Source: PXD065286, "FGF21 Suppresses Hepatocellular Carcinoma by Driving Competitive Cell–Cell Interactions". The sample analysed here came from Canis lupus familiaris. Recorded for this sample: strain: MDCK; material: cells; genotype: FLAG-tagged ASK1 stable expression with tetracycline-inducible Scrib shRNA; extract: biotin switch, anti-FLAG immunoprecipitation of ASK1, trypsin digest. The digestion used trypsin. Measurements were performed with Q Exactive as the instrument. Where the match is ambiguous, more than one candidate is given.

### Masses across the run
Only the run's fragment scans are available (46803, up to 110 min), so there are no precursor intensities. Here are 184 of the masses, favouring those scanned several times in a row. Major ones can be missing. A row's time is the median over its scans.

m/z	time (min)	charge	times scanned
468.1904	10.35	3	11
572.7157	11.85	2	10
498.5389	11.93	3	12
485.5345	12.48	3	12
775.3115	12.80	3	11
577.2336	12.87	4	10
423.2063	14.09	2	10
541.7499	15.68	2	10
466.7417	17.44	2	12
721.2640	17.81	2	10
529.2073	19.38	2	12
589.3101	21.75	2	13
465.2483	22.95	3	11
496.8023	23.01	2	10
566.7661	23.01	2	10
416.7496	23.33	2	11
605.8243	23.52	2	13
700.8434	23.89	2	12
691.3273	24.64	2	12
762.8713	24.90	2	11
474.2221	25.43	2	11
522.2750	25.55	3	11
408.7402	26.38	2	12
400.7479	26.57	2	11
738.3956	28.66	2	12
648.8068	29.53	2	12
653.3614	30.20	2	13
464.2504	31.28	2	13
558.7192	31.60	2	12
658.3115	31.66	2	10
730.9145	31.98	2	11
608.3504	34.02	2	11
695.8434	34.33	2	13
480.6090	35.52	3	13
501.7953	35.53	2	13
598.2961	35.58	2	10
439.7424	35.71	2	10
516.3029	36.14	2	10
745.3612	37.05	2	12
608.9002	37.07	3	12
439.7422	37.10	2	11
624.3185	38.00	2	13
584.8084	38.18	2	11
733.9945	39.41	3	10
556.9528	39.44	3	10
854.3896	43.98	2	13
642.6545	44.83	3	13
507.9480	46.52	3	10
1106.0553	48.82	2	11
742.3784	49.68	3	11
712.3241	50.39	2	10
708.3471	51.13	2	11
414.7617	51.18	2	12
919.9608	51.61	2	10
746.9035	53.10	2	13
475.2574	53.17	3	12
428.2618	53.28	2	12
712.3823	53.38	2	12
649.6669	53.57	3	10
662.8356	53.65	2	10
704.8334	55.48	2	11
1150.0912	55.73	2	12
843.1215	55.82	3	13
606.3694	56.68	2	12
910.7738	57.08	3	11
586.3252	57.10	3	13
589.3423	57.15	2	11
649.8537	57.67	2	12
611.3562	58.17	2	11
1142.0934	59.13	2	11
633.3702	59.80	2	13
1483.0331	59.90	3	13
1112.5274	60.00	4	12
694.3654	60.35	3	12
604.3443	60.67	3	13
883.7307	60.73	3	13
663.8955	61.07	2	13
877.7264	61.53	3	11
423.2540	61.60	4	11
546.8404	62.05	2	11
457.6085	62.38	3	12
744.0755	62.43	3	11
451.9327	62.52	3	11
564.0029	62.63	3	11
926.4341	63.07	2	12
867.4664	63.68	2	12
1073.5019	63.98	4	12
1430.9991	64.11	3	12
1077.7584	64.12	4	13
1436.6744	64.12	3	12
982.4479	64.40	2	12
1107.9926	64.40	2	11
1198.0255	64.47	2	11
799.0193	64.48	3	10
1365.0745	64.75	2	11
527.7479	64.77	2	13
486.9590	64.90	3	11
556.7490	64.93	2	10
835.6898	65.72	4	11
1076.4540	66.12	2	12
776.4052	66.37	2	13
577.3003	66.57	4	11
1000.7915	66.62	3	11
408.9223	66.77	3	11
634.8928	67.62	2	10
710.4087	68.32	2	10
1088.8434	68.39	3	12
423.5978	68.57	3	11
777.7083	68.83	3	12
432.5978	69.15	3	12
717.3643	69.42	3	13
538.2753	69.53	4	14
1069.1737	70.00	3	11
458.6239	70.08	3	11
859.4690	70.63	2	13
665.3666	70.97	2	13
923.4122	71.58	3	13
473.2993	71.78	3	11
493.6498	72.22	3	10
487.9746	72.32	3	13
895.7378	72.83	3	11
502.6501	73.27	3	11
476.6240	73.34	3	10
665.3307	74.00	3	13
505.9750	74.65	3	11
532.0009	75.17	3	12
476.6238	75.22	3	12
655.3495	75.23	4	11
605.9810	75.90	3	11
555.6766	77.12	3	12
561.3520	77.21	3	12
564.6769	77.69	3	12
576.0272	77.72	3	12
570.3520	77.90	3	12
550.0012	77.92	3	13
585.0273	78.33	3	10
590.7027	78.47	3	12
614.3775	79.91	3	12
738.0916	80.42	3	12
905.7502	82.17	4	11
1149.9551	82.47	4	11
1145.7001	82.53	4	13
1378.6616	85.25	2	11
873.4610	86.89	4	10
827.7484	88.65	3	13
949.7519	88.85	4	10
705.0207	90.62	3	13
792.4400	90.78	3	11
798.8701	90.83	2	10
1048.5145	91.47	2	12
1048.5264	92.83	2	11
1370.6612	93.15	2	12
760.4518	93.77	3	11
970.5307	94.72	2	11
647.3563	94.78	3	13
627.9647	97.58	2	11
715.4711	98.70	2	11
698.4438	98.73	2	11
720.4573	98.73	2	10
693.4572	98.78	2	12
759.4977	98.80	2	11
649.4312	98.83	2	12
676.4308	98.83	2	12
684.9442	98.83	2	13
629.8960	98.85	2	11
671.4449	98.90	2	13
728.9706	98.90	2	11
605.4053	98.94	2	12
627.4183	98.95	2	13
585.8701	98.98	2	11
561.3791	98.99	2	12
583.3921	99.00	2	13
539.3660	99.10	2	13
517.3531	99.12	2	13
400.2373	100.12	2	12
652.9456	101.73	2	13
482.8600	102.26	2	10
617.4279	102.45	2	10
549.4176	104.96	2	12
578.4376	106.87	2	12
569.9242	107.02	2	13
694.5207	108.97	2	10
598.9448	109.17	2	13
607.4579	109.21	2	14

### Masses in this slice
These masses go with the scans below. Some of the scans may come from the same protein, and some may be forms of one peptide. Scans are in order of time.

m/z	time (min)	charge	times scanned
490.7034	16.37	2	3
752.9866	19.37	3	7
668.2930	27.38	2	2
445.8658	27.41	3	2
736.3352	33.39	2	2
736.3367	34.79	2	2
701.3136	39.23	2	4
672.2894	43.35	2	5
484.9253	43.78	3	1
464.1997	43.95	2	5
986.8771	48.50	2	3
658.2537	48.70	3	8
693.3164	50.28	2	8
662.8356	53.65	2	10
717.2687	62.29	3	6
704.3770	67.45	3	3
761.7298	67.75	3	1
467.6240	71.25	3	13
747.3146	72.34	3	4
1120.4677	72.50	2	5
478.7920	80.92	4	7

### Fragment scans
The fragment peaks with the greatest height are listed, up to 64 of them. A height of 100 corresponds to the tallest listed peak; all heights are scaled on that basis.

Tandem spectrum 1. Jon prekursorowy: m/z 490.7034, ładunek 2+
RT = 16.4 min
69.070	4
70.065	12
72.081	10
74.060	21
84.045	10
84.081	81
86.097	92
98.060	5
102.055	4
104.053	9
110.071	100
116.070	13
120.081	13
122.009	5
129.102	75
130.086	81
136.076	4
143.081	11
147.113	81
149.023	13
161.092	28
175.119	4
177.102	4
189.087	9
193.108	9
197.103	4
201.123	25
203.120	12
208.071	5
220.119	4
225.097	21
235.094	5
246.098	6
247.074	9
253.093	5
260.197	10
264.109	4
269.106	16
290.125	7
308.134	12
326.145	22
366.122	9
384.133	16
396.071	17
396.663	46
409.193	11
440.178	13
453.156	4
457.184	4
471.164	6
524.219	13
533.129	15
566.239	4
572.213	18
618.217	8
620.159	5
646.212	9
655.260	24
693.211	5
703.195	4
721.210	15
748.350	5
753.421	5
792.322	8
Match: TSHMDC[+45.9877]IK - fairly confident, 90%
Labelled peaks: 147.113 (y1), 260.197 (y2), 409.193 (y3), 524.219 (y4), 655.260 (y5), 792.322 (y6), 396.663 (y6 2+), 440.178 (y7 2+), 189.087 (b2), 326.145 (b3), 457.184 (b4), 572.213 (b5), 721.210 (b6), 129.102 (y1-H2O), 130.086 (y1-NH3), 308.134 (b3-H2O), 703.195 (b6-H2O), 74.060 (a1), 161.092 (a2), 693.211 (a6), 197.103 (internal SH-CO), 225.097 (internal SH), 247.074 (internal MD), 269.106 (internal HM), 384.133 (internal HMD), 396.071 (internal MDC[+45.9877]), 471.164 (internal SHMD), 533.129 (internal HMDC[+45.9877]), 84.081 (imm K-NH3), 86.097 (imm L/I), 104.053 (imm M), 110.071 (imm H)

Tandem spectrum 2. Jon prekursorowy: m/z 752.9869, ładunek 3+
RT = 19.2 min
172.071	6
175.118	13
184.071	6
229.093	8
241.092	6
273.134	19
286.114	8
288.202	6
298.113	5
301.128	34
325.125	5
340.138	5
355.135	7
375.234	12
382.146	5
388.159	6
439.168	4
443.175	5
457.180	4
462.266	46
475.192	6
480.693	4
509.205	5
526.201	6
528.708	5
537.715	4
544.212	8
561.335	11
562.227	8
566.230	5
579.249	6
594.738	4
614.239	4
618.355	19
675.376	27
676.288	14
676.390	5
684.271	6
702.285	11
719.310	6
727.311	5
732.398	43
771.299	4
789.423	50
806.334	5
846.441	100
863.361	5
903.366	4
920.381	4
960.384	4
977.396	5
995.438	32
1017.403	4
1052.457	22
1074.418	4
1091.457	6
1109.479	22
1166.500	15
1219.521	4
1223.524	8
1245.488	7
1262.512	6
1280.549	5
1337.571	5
Match: MSHSSSSDTDINETHTNHEK - tentative, 40%
Labelled peaks: 995.438 (y8), 1109.479 (y9), 443.175 (b4), 1262.512 (b12), 1245.488 (b12-NH3), 806.334 (b15-H2O 2+)

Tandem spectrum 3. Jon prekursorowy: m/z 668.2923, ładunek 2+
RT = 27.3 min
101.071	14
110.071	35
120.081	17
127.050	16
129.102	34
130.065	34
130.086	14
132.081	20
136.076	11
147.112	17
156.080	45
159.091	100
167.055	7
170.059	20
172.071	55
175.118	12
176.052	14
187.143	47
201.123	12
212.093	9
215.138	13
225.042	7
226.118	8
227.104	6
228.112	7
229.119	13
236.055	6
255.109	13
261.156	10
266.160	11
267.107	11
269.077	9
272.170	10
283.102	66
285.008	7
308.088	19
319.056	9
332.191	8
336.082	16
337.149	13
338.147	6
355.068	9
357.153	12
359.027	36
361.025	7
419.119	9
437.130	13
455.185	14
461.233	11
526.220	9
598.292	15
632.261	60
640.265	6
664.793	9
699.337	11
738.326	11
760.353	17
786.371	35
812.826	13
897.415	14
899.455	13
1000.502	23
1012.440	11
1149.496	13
Match: WC[+45.9877]TISTHEANK - fairly confident, 90%
Labelled peaks: 147.112 (y1), 261.156 (y2), 332.191 (y3), 461.233 (y4), 598.292 (y5), 699.337 (y6), 786.371 (y7), 899.455 (y8), 1000.502 (y9), 1149.496 (y10), 336.082 (b2), 437.130 (b3), 129.102 (y1-H2O), 130.086 (y1-NH3), 419.119 (b3-H2O), 308.088 (a2), 338.147 (internal HEA), 455.185 (internal STHE), 110.071 (imm H), 159.091 (imm W)

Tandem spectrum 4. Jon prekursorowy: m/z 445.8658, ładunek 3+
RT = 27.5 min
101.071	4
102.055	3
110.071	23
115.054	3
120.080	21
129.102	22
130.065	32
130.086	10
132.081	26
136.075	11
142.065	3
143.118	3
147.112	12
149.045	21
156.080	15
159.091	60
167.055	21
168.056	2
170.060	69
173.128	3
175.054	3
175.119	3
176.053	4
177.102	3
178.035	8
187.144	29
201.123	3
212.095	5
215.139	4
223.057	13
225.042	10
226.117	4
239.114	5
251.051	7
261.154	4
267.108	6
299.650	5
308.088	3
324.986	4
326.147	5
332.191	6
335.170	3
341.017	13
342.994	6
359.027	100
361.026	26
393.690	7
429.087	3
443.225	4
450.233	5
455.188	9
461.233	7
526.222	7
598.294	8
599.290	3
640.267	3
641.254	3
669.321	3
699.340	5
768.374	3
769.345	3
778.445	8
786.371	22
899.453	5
The same neutral mass as scan 3, at another charge and at about the same time. Shared peaks include that scan's y1, y2, y3, y4, y5, y6, y7 and y8.
Match: WC[+45.9877]TISTHEANK - fairly confident, 90%
Labelled peaks: 147.112 (y1), 261.154 (y2), 332.191 (y3), 461.233 (y4), 598.294 (y5), 299.650 (y5 2+), 699.340 (y6), 786.371 (y7), 393.690 (y7 2+), 899.453 (y8), 450.233 (y8 2+), 129.102 (y1-H2O), 130.086 (y1-NH3), 443.225 (y4-H2O), 769.345 (y7-NH3), 308.088 (a2), 326.147 (internal STH), 455.188 (internal STHE), 102.055 (imm E), 110.071 (imm H), 159.091 (imm W)

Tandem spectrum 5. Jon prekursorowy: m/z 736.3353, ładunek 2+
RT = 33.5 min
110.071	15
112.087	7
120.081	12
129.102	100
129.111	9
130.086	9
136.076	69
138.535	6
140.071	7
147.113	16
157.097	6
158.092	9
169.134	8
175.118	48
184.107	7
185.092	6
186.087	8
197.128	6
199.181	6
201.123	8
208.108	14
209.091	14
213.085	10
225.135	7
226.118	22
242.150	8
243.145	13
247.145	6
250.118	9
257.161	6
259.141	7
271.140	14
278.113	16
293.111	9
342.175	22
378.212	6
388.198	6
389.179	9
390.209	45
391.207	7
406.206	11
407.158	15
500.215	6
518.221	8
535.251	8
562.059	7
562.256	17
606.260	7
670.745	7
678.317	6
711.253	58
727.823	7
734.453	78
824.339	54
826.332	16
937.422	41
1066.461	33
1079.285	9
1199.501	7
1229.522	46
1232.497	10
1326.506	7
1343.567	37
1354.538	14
Match: KNYELLC[+45.9877]GDNTR - fairly confident, 90%
Labelled peaks: 175.118 (y1), 390.209 (y3), 562.256 (y5), 711.253 (y6), 824.339 (y7), 937.422 (y8), 1066.461 (y9), 1229.522 (y10), 1343.567 (y11), 243.145 (b2), 406.206 (b3), 535.251 (b4), 158.092 (y1-NH3), 259.141 (y2-NH3), 606.260 (y10-H2O 2+), 225.135 (b2-H2O), 226.118 (b2-NH3), 388.198 (b3-H2O), 389.179 (b3-NH3), 518.221 (b4-NH3), 378.212 (a3), 727.823 (precursor-NH3 2+), 250.118 (internal NY-CO), 278.113 (internal NY), 293.111 (internal YE), 407.158 (internal NYE), 112.087 (imm R-NH3), 136.076 (imm Y)

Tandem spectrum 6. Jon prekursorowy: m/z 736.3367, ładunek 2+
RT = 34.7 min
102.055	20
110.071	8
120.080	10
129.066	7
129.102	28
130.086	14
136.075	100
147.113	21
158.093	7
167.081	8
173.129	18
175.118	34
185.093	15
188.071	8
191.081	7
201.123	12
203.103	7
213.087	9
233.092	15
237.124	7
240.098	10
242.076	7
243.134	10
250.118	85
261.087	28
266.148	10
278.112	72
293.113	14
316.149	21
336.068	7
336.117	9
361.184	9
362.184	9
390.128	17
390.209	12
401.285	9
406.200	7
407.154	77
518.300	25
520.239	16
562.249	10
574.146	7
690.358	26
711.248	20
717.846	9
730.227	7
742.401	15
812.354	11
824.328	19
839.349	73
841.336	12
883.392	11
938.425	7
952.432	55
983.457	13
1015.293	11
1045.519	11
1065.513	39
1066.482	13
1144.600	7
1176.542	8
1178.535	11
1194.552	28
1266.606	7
Match: NYELLC[+45.9877]GDNTRK - fairly confident, 90%
Labelled peaks: 147.113 (y1), 518.300 (y4), 690.358 (y6), 952.432 (y8), 1065.513 (y9), 1194.552 (y10), 278.112 (b2), 407.154 (b3), 520.239 (b4), 839.349 (b7), 129.102 (y1-H2O), 130.086 (y1-NH3), 1176.542 (y10-H2O), 261.087 (b2-NH3), 390.128 (b3-NH3), 250.118 (a2), 243.134 (internal EL), 293.113 (internal YE), 102.055 (imm E), 136.075 (imm Y)

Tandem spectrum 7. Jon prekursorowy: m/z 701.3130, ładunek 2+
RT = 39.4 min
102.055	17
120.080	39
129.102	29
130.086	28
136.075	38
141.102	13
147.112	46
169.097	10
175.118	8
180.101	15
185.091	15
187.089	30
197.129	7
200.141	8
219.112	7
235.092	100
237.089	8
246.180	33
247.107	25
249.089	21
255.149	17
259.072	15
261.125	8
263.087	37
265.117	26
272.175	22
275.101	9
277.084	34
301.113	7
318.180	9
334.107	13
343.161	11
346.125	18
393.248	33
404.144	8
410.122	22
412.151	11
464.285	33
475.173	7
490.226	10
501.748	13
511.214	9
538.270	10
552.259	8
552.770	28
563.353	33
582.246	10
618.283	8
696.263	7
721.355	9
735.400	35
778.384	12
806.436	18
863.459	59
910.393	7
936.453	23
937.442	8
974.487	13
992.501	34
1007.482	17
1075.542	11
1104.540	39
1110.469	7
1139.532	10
Match: C[+45.9877]LM[+15.9949]EGAGDVAFVK - fairly confident, 90%
Labelled peaks: 147.112 (y1), 246.180 (y2), 393.248 (y3), 464.285 (y4), 563.353 (y5), 735.400 (y7), 806.436 (y8), 863.459 (y9), 992.501 (y10), 1139.532 (y11), 263.087 (b2), 410.122 (b3), 129.102 (y1-H2O), 130.086 (y1-NH3), 974.487 (y10-H2O), 1075.542 (y11-CH4SO), 346.125 (b3-CH4SO), 235.092 (a2), 219.112 (internal AF), 249.089 (internal M[+15.9949]E-CO), 259.072 (internal M[+15.9949]E-H2O), 261.125 (internal LM[+15.9949]), 277.084 (internal M[+15.9949]E), 301.113 (internal GAGD), 318.180 (internal VAF), 334.107 (internal M[+15.9949]EG), 343.161 (internal AGDV), 102.055 (imm E), 120.080 (imm F)

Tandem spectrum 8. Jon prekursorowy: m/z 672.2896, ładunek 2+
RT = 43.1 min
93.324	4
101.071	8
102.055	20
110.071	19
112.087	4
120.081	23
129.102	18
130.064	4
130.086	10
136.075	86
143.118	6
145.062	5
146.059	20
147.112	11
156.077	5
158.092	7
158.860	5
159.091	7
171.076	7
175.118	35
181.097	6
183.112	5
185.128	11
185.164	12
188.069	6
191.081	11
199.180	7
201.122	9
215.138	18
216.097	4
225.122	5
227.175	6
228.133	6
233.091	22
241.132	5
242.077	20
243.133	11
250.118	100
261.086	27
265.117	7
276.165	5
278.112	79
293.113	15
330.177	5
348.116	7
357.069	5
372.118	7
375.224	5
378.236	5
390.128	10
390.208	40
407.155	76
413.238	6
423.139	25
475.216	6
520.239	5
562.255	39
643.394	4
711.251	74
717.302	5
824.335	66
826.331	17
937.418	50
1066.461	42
Relative to scan 5, the neutral mass is about 128.09 Da lighter. Shared peaks include that scan's y1, y3, y5, y6, y7, y8 and y9. Shifted by that mass: that scan's b3 to 278.112 (b2 here), b4 to 407.155 (b3 here).
Match: NYELLC[+45.9877]GDNTR - fairly confident, 90%
Labelled peaks: 175.118 (y1), 276.165 (y2), 390.208 (y3), 562.255 (y5), 711.251 (y6), 824.335 (y7), 937.418 (y8), 1066.461 (y9), 278.112 (b2), 407.155 (b3), 520.239 (b4), 158.092 (y1-NH3), 261.086 (b2-NH3), 390.128 (b3-NH3), 250.118 (a2), 199.180 (internal LL-CO), 215.138 (internal EL-CO), 216.097 (internal NT), 225.122 (internal EL-H2O), 227.175 (internal LL), 243.133 (internal EL), 265.117 (internal YE-CO), 293.113 (internal YE), 102.055 (imm E), 112.087 (imm R-NH3), 136.075 (imm Y)

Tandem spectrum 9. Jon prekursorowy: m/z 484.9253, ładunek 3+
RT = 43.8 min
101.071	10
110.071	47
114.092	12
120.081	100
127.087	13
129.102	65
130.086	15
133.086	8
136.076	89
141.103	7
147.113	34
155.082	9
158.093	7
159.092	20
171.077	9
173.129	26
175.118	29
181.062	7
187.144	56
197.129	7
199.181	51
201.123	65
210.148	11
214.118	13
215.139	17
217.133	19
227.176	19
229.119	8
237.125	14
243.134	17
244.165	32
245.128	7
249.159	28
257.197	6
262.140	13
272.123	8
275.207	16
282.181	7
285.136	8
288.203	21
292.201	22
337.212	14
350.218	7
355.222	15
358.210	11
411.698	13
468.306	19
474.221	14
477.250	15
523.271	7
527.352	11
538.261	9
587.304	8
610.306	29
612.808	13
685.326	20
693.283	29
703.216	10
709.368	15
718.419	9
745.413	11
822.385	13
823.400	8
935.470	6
Match: ILESGPFVSC[+45.9877]VKK - fairly confident, 90%
Labelled peaks: 147.113 (y1), 275.207 (y2), 523.271 (y4), 262.140 (y4 2+), 610.306 (y5), 709.368 (y6), 477.250 (y8 2+), 227.176 (b2), 129.102 (y1-H2O), 130.086 (y1-NH3), 257.197 (y2-H2O), 199.181 (a2), 120.081 (imm F)
Further peaks fit a co-eluting peptide: DITSTIHFEAYR (3+, m/z 484.91): 175.118 (y1), 229.119 (b2), 538.261 (y4), 685.326 (y5), 822.385 (y6), 935.470 (y7)

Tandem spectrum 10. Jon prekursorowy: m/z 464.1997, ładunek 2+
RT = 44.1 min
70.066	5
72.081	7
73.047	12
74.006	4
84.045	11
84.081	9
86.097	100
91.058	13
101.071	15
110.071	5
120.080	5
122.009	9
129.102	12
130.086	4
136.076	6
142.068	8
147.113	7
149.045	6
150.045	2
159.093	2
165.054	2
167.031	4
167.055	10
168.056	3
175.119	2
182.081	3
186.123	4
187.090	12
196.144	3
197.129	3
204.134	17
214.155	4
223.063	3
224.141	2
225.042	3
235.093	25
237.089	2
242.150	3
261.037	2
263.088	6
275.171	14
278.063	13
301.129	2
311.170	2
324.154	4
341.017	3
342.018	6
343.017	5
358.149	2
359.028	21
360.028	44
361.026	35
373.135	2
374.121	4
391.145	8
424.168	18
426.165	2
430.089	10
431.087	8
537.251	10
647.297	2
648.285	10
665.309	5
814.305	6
Match: LC[+45.9877]QLC[+45.9877]AGK - fairly confident, 90%
Labelled peaks: 147.113 (y1), 204.134 (y2), 275.171 (y3), 424.168 (y4), 537.251 (y5), 665.309 (y6), 814.305 (y7), 263.088 (b2), 391.145 (b3), 129.102 (y1-H2O), 130.086 (y1-NH3), 186.123 (y2-H2O), 648.285 (y6-NH3), 373.135 (b3-H2O), 374.121 (b3-NH3), 235.093 (a2), 278.063 (internal C[+45.9877]AG), 84.045 (imm Q-NH3), 84.081 (imm K-NH3), 86.097 (imm L/I), 101.071 (imm Q)

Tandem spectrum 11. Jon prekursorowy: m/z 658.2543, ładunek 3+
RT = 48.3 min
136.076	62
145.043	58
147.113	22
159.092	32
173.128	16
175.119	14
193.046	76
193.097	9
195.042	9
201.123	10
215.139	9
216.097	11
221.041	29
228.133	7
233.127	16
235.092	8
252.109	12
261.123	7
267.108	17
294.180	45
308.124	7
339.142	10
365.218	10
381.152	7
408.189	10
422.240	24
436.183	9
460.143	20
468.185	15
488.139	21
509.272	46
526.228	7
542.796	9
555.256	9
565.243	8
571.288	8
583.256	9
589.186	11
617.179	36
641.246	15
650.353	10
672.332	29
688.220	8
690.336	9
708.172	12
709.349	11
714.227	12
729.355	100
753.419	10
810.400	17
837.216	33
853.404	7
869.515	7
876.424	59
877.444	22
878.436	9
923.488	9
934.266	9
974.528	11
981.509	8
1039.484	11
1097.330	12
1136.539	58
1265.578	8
Match: C[+45.9877]AC[+45.9877]SNHEPYFGYSGAFK - fairly confident, 90%
Labelled peaks: 147.113 (y1), 294.180 (y2), 365.218 (y3), 422.240 (y4), 509.272 (y5), 672.332 (y6), 729.355 (y7), 876.424 (y8), 1039.484 (y9), 1136.539 (y10), 1265.578 (y11), 221.041 (b2), 708.172 (b6), 837.216 (b7), 934.266 (b8), 1097.330 (b9), 193.046 (a2), 216.097 (internal SGA), 233.127 (internal PY-CO), 252.109 (internal NH), 261.123 (internal PY), 267.108 (internal HE), 308.124 (internal GYS), 339.142 (internal SNH), 381.152 (internal NHE), 408.189 (internal PYF), 468.185 (internal SNHE), 488.139 (internal C[+45.9877]SNH), 136.076 (imm Y)

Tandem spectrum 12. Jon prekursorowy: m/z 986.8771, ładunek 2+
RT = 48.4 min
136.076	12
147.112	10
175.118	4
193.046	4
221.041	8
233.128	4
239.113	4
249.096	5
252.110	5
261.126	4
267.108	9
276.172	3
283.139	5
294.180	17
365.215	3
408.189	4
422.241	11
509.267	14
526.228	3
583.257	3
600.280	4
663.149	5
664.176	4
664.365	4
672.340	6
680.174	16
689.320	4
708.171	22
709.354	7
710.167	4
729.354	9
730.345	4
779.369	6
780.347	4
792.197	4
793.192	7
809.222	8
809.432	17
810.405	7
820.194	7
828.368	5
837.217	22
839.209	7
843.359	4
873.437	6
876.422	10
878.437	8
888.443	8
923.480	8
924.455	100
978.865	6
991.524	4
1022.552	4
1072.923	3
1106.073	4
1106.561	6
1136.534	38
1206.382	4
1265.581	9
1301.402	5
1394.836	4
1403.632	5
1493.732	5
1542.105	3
The same neutral mass as scan 11, at another charge and at about the same time. The peaks in common include that scan's y3, y4, y5, y6, y7, y8, y10 and y11.
Match: C[+45.9877]AC[+45.9877]SNHEPYFGYSGAFK - fairly confident, 90%
Labelled peaks: 147.112 (y1), 294.180 (y2), 365.215 (y3), 422.241 (y4), 509.267 (y5), 672.340 (y6), 729.354 (y7), 876.422 (y8), 1136.534 (y10), 1265.581 (y11), 221.041 (b2), 708.171 (b6), 837.217 (b7), 1301.402 (b11), 276.172 (y2-H2O), 820.194 (b7-NH3), 193.046 (a2), 680.174 (a6), 809.222 (a7), 408.189 (internal PYF), 136.076 (imm Y)

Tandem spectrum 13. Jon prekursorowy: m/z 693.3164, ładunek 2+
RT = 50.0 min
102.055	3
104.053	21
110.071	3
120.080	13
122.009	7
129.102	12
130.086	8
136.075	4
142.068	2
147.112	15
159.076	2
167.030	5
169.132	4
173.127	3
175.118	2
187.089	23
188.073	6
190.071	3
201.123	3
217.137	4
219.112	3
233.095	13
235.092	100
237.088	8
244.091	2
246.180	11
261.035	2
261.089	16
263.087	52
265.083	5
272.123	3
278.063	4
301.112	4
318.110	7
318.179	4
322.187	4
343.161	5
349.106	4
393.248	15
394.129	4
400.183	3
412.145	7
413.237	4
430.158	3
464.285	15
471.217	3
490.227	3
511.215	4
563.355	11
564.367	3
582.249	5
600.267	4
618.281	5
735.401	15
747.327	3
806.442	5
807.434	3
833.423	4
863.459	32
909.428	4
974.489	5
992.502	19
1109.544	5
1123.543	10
Against scan 7, this peptide measures about 15.99 Da lighter. The peaks in common include that scan's y2, y3, y4, y5, y7, y8, y9 and y10. Shifted by that mass: scan 7's b3 to 394.129, y11 to 1123.543.
Match: C[+45.9877]LMEGAGDVAFVK - fairly confident, 90%
Labelled peaks: 147.112 (y1), 246.180 (y2), 393.248 (y3), 464.285 (y4), 563.355 (y5), 735.401 (y7), 806.442 (y8), 863.459 (y9), 992.502 (y10), 1123.543 (y11), 263.087 (b2), 394.129 (b3), 129.102 (y1-H2O), 130.086 (y1-NH3), 974.489 (y10-H2O), 122.009 (a1), 235.092 (a2), 219.112 (internal AF), 233.095 (internal ME-CO), 244.091 (internal AGD), 261.089 (internal ME), 272.123 (internal GDV), 301.112 (internal GAGD), 318.110 (internal MEG), 318.179 (internal VAF), 343.161 (internal AGDV), 102.055 (imm E), 104.053 (imm M), 120.080 (imm F)

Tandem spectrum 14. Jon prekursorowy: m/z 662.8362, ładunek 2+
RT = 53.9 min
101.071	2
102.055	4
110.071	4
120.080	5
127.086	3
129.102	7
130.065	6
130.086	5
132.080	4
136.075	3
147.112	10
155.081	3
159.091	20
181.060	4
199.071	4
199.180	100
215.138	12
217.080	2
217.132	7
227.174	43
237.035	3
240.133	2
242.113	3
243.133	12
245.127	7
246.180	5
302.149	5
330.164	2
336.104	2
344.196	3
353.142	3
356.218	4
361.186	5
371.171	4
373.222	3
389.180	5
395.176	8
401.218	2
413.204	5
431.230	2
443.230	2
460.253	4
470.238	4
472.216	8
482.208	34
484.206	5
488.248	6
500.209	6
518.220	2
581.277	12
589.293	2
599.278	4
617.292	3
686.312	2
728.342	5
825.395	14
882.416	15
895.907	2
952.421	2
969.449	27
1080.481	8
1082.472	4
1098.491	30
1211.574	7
Relative to scan 9, the neutral mass is about 128.10 Da lighter. The peaks in common include scan 9's b2 and y1. Shifted by that mass, divided by the ion's charge: scan 9's y4 to 395.176 (y3 here), y5 to 482.208 (y4 here), y6 to 581.277 (y5 here), y8 2+ to 413.204 (y7 2+ here).
Match: ILESGPFVSC[+45.9877]VK - fairly confident, 90%
Labelled peaks: 147.112 (y1), 246.180 (y2), 395.176 (y3), 482.208 (y4), 581.277 (y5), 728.342 (y6), 825.395 (y7), 413.204 (y7 2+), 882.416 (y8), 969.449 (y9), 1098.491 (y10), 1211.574 (y11), 227.174 (b2), 356.218 (b3), 129.102 (y1-H2O), 130.086 (y1-NH3), 952.421 (y9-NH3), 1080.481 (y10-H2O), 199.180 (a2), 127.086 (internal GP-CO), 155.081 (internal GP), 199.071 (internal ES-H2O), 215.138 (internal LE-CO), 217.080 (internal ES), 217.132 (internal PF-CO), 237.035 (internal SC[+45.9877]), 242.113 (internal SGP), 243.133 (internal LE), 245.127 (internal PF), 302.149 (internal GPF), 330.164 (internal LES), 336.104 (internal VSC[+45.9877]), 344.196 (internal PFV), 389.180 (internal SGPF), 401.218 (internal GPFV), 431.230 (internal PFVS), 102.055 (imm E), 120.080 (imm F)

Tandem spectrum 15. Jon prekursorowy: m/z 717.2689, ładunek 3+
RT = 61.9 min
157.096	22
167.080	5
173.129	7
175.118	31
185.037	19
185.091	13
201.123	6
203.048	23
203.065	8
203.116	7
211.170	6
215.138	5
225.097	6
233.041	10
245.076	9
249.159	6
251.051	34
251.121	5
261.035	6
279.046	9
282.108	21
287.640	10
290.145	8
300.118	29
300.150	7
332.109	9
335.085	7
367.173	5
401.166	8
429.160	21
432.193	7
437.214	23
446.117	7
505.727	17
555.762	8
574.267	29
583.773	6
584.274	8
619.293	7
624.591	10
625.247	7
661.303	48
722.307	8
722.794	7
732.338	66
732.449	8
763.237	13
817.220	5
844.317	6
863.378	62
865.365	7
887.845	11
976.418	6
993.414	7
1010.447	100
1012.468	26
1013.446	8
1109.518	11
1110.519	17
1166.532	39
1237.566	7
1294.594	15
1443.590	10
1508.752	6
Match: EC[+45.9877]PSDEC[+45.9877]GAGVFMASHFDR - fairly confident, 90%
Labelled peaks: 175.118 (y1), 290.145 (y2), 437.214 (y3), 574.267 (y4), 287.640 (y4 2+), 661.303 (y5), 732.338 (y6), 863.378 (y7), 432.193 (y7 2+), 1010.447 (y8), 505.727 (y8 2+), 1109.518 (y9), 1166.532 (y10), 583.773 (y10 2+), 1237.566 (y11), 619.293 (y11 2+), 1294.594 (y12), 1443.590 (y13), 722.307 (y13 2+), 887.845 (y16 2+), 279.046 (b2), 993.414 (y8-NH3), 261.035 (b2-H2O), 251.051 (a2), 157.096 (internal GV), 167.080 (internal PS-H2O), 185.091 (internal PS), 203.065 (internal SD), 225.097 (internal SH), 245.076 (internal DE), 282.108 (internal PSD-H2O), 300.118 (internal PSD), 332.109 (internal SDE), 335.085 (internal C[+45.9877]GAG), 429.160 (internal PSDE), 584.274 (y10 2+ M+1)

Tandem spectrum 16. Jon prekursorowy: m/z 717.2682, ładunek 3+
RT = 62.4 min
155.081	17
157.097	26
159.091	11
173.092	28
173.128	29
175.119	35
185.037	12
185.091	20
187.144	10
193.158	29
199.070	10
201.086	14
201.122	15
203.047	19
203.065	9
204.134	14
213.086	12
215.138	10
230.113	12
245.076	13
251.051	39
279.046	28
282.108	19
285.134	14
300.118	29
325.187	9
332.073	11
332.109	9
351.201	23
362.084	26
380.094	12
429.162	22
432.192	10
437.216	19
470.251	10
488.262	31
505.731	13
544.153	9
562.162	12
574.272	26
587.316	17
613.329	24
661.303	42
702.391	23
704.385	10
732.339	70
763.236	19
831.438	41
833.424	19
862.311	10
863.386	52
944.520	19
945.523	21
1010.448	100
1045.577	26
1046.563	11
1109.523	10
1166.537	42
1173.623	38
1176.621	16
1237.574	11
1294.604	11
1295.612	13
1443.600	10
Same precursor as scan 15 and at about the same time. Recurring here: scan 15's y7 2+, y8, y8 2+, y9, y10, y11, y12 and y13.
Match: EC[+45.9877]PSDEC[+45.9877]GAGVFMASHFDR - fairly confident, 90%
Labelled peaks: 175.119 (y1), 437.216 (y3), 574.272 (y4), 661.303 (y5), 732.339 (y6), 863.386 (y7), 432.192 (y7 2+), 1010.448 (y8), 505.731 (y8 2+), 1109.523 (y9), 1166.537 (y10), 1237.574 (y11), 1294.604 (y12), 1443.600 (y13), 279.046 (b2), 251.051 (a2), 282.108 (internal PSD-H2O), 300.118 (internal PSD), 332.109 (internal SDE), 429.162 (internal PSDE), 1295.612 (y12 M+1)

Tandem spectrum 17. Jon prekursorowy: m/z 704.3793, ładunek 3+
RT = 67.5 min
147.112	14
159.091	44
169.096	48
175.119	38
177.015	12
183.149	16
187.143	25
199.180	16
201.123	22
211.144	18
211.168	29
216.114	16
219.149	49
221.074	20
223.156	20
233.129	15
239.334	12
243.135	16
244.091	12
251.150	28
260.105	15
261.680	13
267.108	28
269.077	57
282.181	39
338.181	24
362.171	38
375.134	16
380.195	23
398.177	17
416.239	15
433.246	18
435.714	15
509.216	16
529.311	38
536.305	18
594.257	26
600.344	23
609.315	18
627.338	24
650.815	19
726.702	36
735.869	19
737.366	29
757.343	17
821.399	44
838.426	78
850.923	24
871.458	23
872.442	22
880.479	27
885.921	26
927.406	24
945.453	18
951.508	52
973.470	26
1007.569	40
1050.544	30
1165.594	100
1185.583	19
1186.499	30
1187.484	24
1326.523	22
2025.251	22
Match: no confident match

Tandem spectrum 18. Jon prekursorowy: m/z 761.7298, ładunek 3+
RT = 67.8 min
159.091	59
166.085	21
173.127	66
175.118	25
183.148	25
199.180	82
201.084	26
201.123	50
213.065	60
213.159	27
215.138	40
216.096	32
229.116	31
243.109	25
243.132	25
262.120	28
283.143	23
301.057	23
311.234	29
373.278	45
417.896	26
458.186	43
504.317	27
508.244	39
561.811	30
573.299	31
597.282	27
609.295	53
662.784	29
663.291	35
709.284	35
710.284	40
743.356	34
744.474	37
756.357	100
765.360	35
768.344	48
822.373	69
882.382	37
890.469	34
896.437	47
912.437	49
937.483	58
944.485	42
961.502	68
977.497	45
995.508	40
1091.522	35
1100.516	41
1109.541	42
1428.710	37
Match: no reliable match

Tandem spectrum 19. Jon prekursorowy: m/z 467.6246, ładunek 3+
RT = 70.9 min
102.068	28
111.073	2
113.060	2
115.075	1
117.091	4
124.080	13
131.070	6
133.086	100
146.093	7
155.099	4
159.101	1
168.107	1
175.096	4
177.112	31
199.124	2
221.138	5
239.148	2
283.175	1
Match: unidentified

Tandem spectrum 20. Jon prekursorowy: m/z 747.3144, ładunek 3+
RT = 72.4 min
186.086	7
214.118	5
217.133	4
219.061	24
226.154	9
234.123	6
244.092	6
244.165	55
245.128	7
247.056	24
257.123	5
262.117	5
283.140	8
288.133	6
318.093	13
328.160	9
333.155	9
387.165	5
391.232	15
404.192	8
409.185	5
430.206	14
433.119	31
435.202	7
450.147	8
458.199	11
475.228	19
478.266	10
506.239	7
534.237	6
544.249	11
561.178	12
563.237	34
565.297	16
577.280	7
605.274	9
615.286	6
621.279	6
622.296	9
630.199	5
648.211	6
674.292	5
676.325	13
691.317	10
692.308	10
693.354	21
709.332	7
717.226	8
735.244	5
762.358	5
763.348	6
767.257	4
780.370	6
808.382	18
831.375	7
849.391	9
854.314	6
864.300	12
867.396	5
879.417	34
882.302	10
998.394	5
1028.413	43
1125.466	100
Match: AAANFFSASC[+45.9877]VPC[+45.9877]ADQSSFPK - fairly confident, 90%
Labelled peaks: 244.165 (y2), 391.232 (y3), 478.266 (y4), 565.297 (y5), 693.354 (y6), 808.382 (y7), 879.417 (y8), 1028.413 (y9), 1125.466 (y10), 563.237 (y10 2+), 214.118 (b3), 328.160 (b4), 475.228 (b5), 622.296 (b6), 709.332 (b7), 780.370 (b8), 867.396 (b9), 226.154 (y2-H2O), 676.325 (y6-NH3), 458.199 (b5-NH3), 605.274 (b6-NH3), 691.317 (b7-H2O), 692.308 (b7-NH3), 762.358 (b8-H2O), 849.391 (b9-H2O), 186.086 (internal AN), 217.133 (internal FP-CO), 219.061 (internal PC[+45.9877]-CO), 234.123 (internal NF-CO), 244.092 (internal DQ), 245.128 (internal FP), 247.056 (internal PC[+45.9877]), 257.123 (internal AAN), 262.117 (internal NF), 318.093 (internal PC[+45.9877]A), 333.155 (internal ANF), 404.192 (internal AANF), 409.185 (internal NFF), 433.119 (internal PC[+45.9877]AD), 561.178 (internal PC[+45.9877]ADQ), 648.211 (internal PC[+45.9877]ADQS)

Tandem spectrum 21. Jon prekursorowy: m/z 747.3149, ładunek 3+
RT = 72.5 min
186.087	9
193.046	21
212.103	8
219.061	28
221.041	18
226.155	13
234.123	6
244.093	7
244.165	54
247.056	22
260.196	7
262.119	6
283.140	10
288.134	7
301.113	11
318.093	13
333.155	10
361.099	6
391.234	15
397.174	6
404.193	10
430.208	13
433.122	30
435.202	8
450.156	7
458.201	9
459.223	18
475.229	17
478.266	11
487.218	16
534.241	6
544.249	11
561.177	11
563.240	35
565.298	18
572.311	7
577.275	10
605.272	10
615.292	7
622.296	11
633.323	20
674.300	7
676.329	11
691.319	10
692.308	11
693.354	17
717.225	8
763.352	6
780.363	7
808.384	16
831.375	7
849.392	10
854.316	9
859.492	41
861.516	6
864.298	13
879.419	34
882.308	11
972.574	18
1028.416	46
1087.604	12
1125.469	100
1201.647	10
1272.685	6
Same precursor as scan 20 and at about the same time. Recurring here: scan 20's y4, y5, y6, y7, y8, y9, y10 and y10 2+.
Match: AAANFFSASC[+45.9877]VPC[+45.9877]ADQSSFPK - fairly confident, 90%
Labelled peaks: 244.165 (y2), 391.234 (y3), 478.266 (y4), 565.298 (y5), 693.354 (y6), 808.384 (y7), 879.419 (y8), 1028.416 (y9), 1125.469 (y10), 563.240 (y10 2+), 475.229 (b5), 622.296 (b6), 780.363 (b8), 226.155 (y2-H2O), 676.329 (y6-NH3), 458.201 (b5-NH3), 605.272 (b6-NH3), 691.319 (b7-H2O), 692.308 (b7-NH3), 849.392 (b9-H2O), 186.087 (internal AN), 193.046 (internal C[+45.9877]A-CO), 219.061 (internal PC[+45.9877]-CO), 221.041 (internal C[+45.9877]A), 234.123 (internal NF-CO), 244.093 (internal DQ), 247.056 (internal PC[+45.9877]), 262.119 (internal NF), 318.093 (internal PC[+45.9877]A), 333.155 (internal ANF), 404.193 (internal AANF), 433.122 (internal PC[+45.9877]AD), 561.177 (internal PC[+45.9877]ADQ)

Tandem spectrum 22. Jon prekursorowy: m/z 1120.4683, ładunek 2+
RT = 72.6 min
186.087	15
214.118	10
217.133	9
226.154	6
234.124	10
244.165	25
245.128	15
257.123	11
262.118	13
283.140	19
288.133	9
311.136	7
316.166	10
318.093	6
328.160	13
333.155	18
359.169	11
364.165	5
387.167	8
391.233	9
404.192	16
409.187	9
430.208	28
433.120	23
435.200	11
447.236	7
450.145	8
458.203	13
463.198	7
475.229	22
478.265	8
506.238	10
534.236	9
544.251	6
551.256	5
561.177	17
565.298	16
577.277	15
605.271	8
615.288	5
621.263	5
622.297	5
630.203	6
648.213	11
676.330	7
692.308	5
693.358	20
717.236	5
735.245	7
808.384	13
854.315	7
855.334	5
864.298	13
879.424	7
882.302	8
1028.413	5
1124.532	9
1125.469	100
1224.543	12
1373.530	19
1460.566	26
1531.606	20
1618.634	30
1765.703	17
The same neutral mass as scan 20, at another charge and at about the same time. Recurring here: that scan's y3, y4, y5, y6, y7, y8, y9 and y10.
Match: AAANFFSASC[+45.9877]VPC[+45.9877]ADQSSFPK - fairly confident, 90%
Labelled peaks: 244.165 (y2), 391.233 (y3), 478.265 (y4), 565.298 (y5), 693.358 (y6), 808.384 (y7), 879.424 (y8), 1028.413 (y9), 1125.469 (y10), 1224.543 (y11), 1373.530 (y12), 1460.566 (y13), 1531.606 (y14), 1618.634 (y15), 1765.703 (y16), 214.118 (b3), 328.160 (b4), 475.229 (b5), 622.297 (b6), 226.154 (y2-H2O), 676.330 (y6-NH3), 311.136 (b4-NH3), 458.203 (b5-NH3), 605.271 (b6-NH3), 692.308 (b7-NH3), 447.236 (a5), 186.087 (internal AN), 217.133 (internal FP-CO), 234.124 (internal NF-CO), 245.128 (internal FP), 257.123 (internal AAN), 262.118 (internal NF), 318.093 (internal PC[+45.9877]A), 333.155 (internal ANF), 404.192 (internal AANF), 409.187 (internal NFF), 433.120 (internal PC[+45.9877]AD), 561.177 (internal PC[+45.9877]ADQ), 648.213 (internal PC[+45.9877]ADQS)

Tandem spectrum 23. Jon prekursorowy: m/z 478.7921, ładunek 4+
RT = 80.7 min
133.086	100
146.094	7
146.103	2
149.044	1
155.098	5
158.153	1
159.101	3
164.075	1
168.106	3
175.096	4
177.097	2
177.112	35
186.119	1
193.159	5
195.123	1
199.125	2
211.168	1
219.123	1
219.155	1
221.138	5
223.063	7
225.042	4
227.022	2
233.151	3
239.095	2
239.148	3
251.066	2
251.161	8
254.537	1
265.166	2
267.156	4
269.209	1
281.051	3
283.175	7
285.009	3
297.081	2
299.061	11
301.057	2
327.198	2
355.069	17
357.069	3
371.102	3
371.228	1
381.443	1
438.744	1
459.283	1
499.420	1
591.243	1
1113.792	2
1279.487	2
Match: no peptide assigned

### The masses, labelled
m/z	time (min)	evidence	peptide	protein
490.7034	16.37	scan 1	TSHMDC[+45.9877]IK	TF of Bos taurus, a contaminant
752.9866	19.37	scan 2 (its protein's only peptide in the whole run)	MSHSSSSDTDINETHTNHEK (only a guess)	Transcriptional regulator ATRX (A0A8C0SSX8), if the peptide is right (rests on one peptide)
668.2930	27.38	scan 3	WC[+45.9877]TISTHEANK	TF of Bos taurus, a contaminant
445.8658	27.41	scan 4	WC[+45.9877]TISTHEANK	TF of Bos taurus, a contaminant
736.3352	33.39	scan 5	KNYELLC[+45.9877]GDNTR	TF of Bos taurus, a contaminant
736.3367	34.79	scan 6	NYELLC[+45.9877]GDNTRK	TF of Bos taurus, a contaminant
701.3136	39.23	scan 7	C[+45.9877]LM[+15.9949]EGAGDVAFVK	TF of Bos taurus, a contaminant
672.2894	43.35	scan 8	NYELLC[+45.9877]GDNTR	TF of Bos taurus, a contaminant
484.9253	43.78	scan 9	ILESGPFVSC[+45.9877]VKK	TF of Bos taurus, a contaminant
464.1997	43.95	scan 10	LC[+45.9877]QLC[+45.9877]AGK	TF of Bos taurus, a contaminant
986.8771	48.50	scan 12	C[+45.9877]AC[+45.9877]SNHEPYFGYSGAFK	TF of Bos taurus, a contaminant
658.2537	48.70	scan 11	C[+45.9877]AC[+45.9877]SNHEPYFGYSGAFK	TF of Bos taurus, a contaminant
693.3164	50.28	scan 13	C[+45.9877]LMEGAGDVAFVK	TF of Bos taurus, a contaminant
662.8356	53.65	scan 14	ILESGPFVSC[+45.9877]VK	TF of Bos taurus, a contaminant
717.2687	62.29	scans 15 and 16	EC[+45.9877]PSDEC[+45.9877]GAGVFMASHFDR	RPS27A
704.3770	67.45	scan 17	not assigned	-
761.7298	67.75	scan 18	not assigned	-
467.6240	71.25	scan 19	not assigned	-
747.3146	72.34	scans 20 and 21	AAANFFSASC[+45.9877]VPC[+45.9877]ADQSSFPK	TF of Bos taurus, a contaminant
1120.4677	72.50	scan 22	AAANFFSASC[+45.9877]VPC[+45.9877]ADQSSFPK	TF of Bos taurus, a contaminant
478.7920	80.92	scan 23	probably an ethoxylated polymer, one of a series with steps of C2H4O	-

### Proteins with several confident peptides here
- Scans 1, 3, 4, 5, 6, 7, 8, 9, 10, 11, 12, 13, 14, 20, 21 and 22: 11 peptides of Serotransferrin (TF, Q29443, Bos taurus), a common contaminant. These scans cover residues 27-37, 48-68, 167-195, 200-229 and 244-256 of its 704 residues.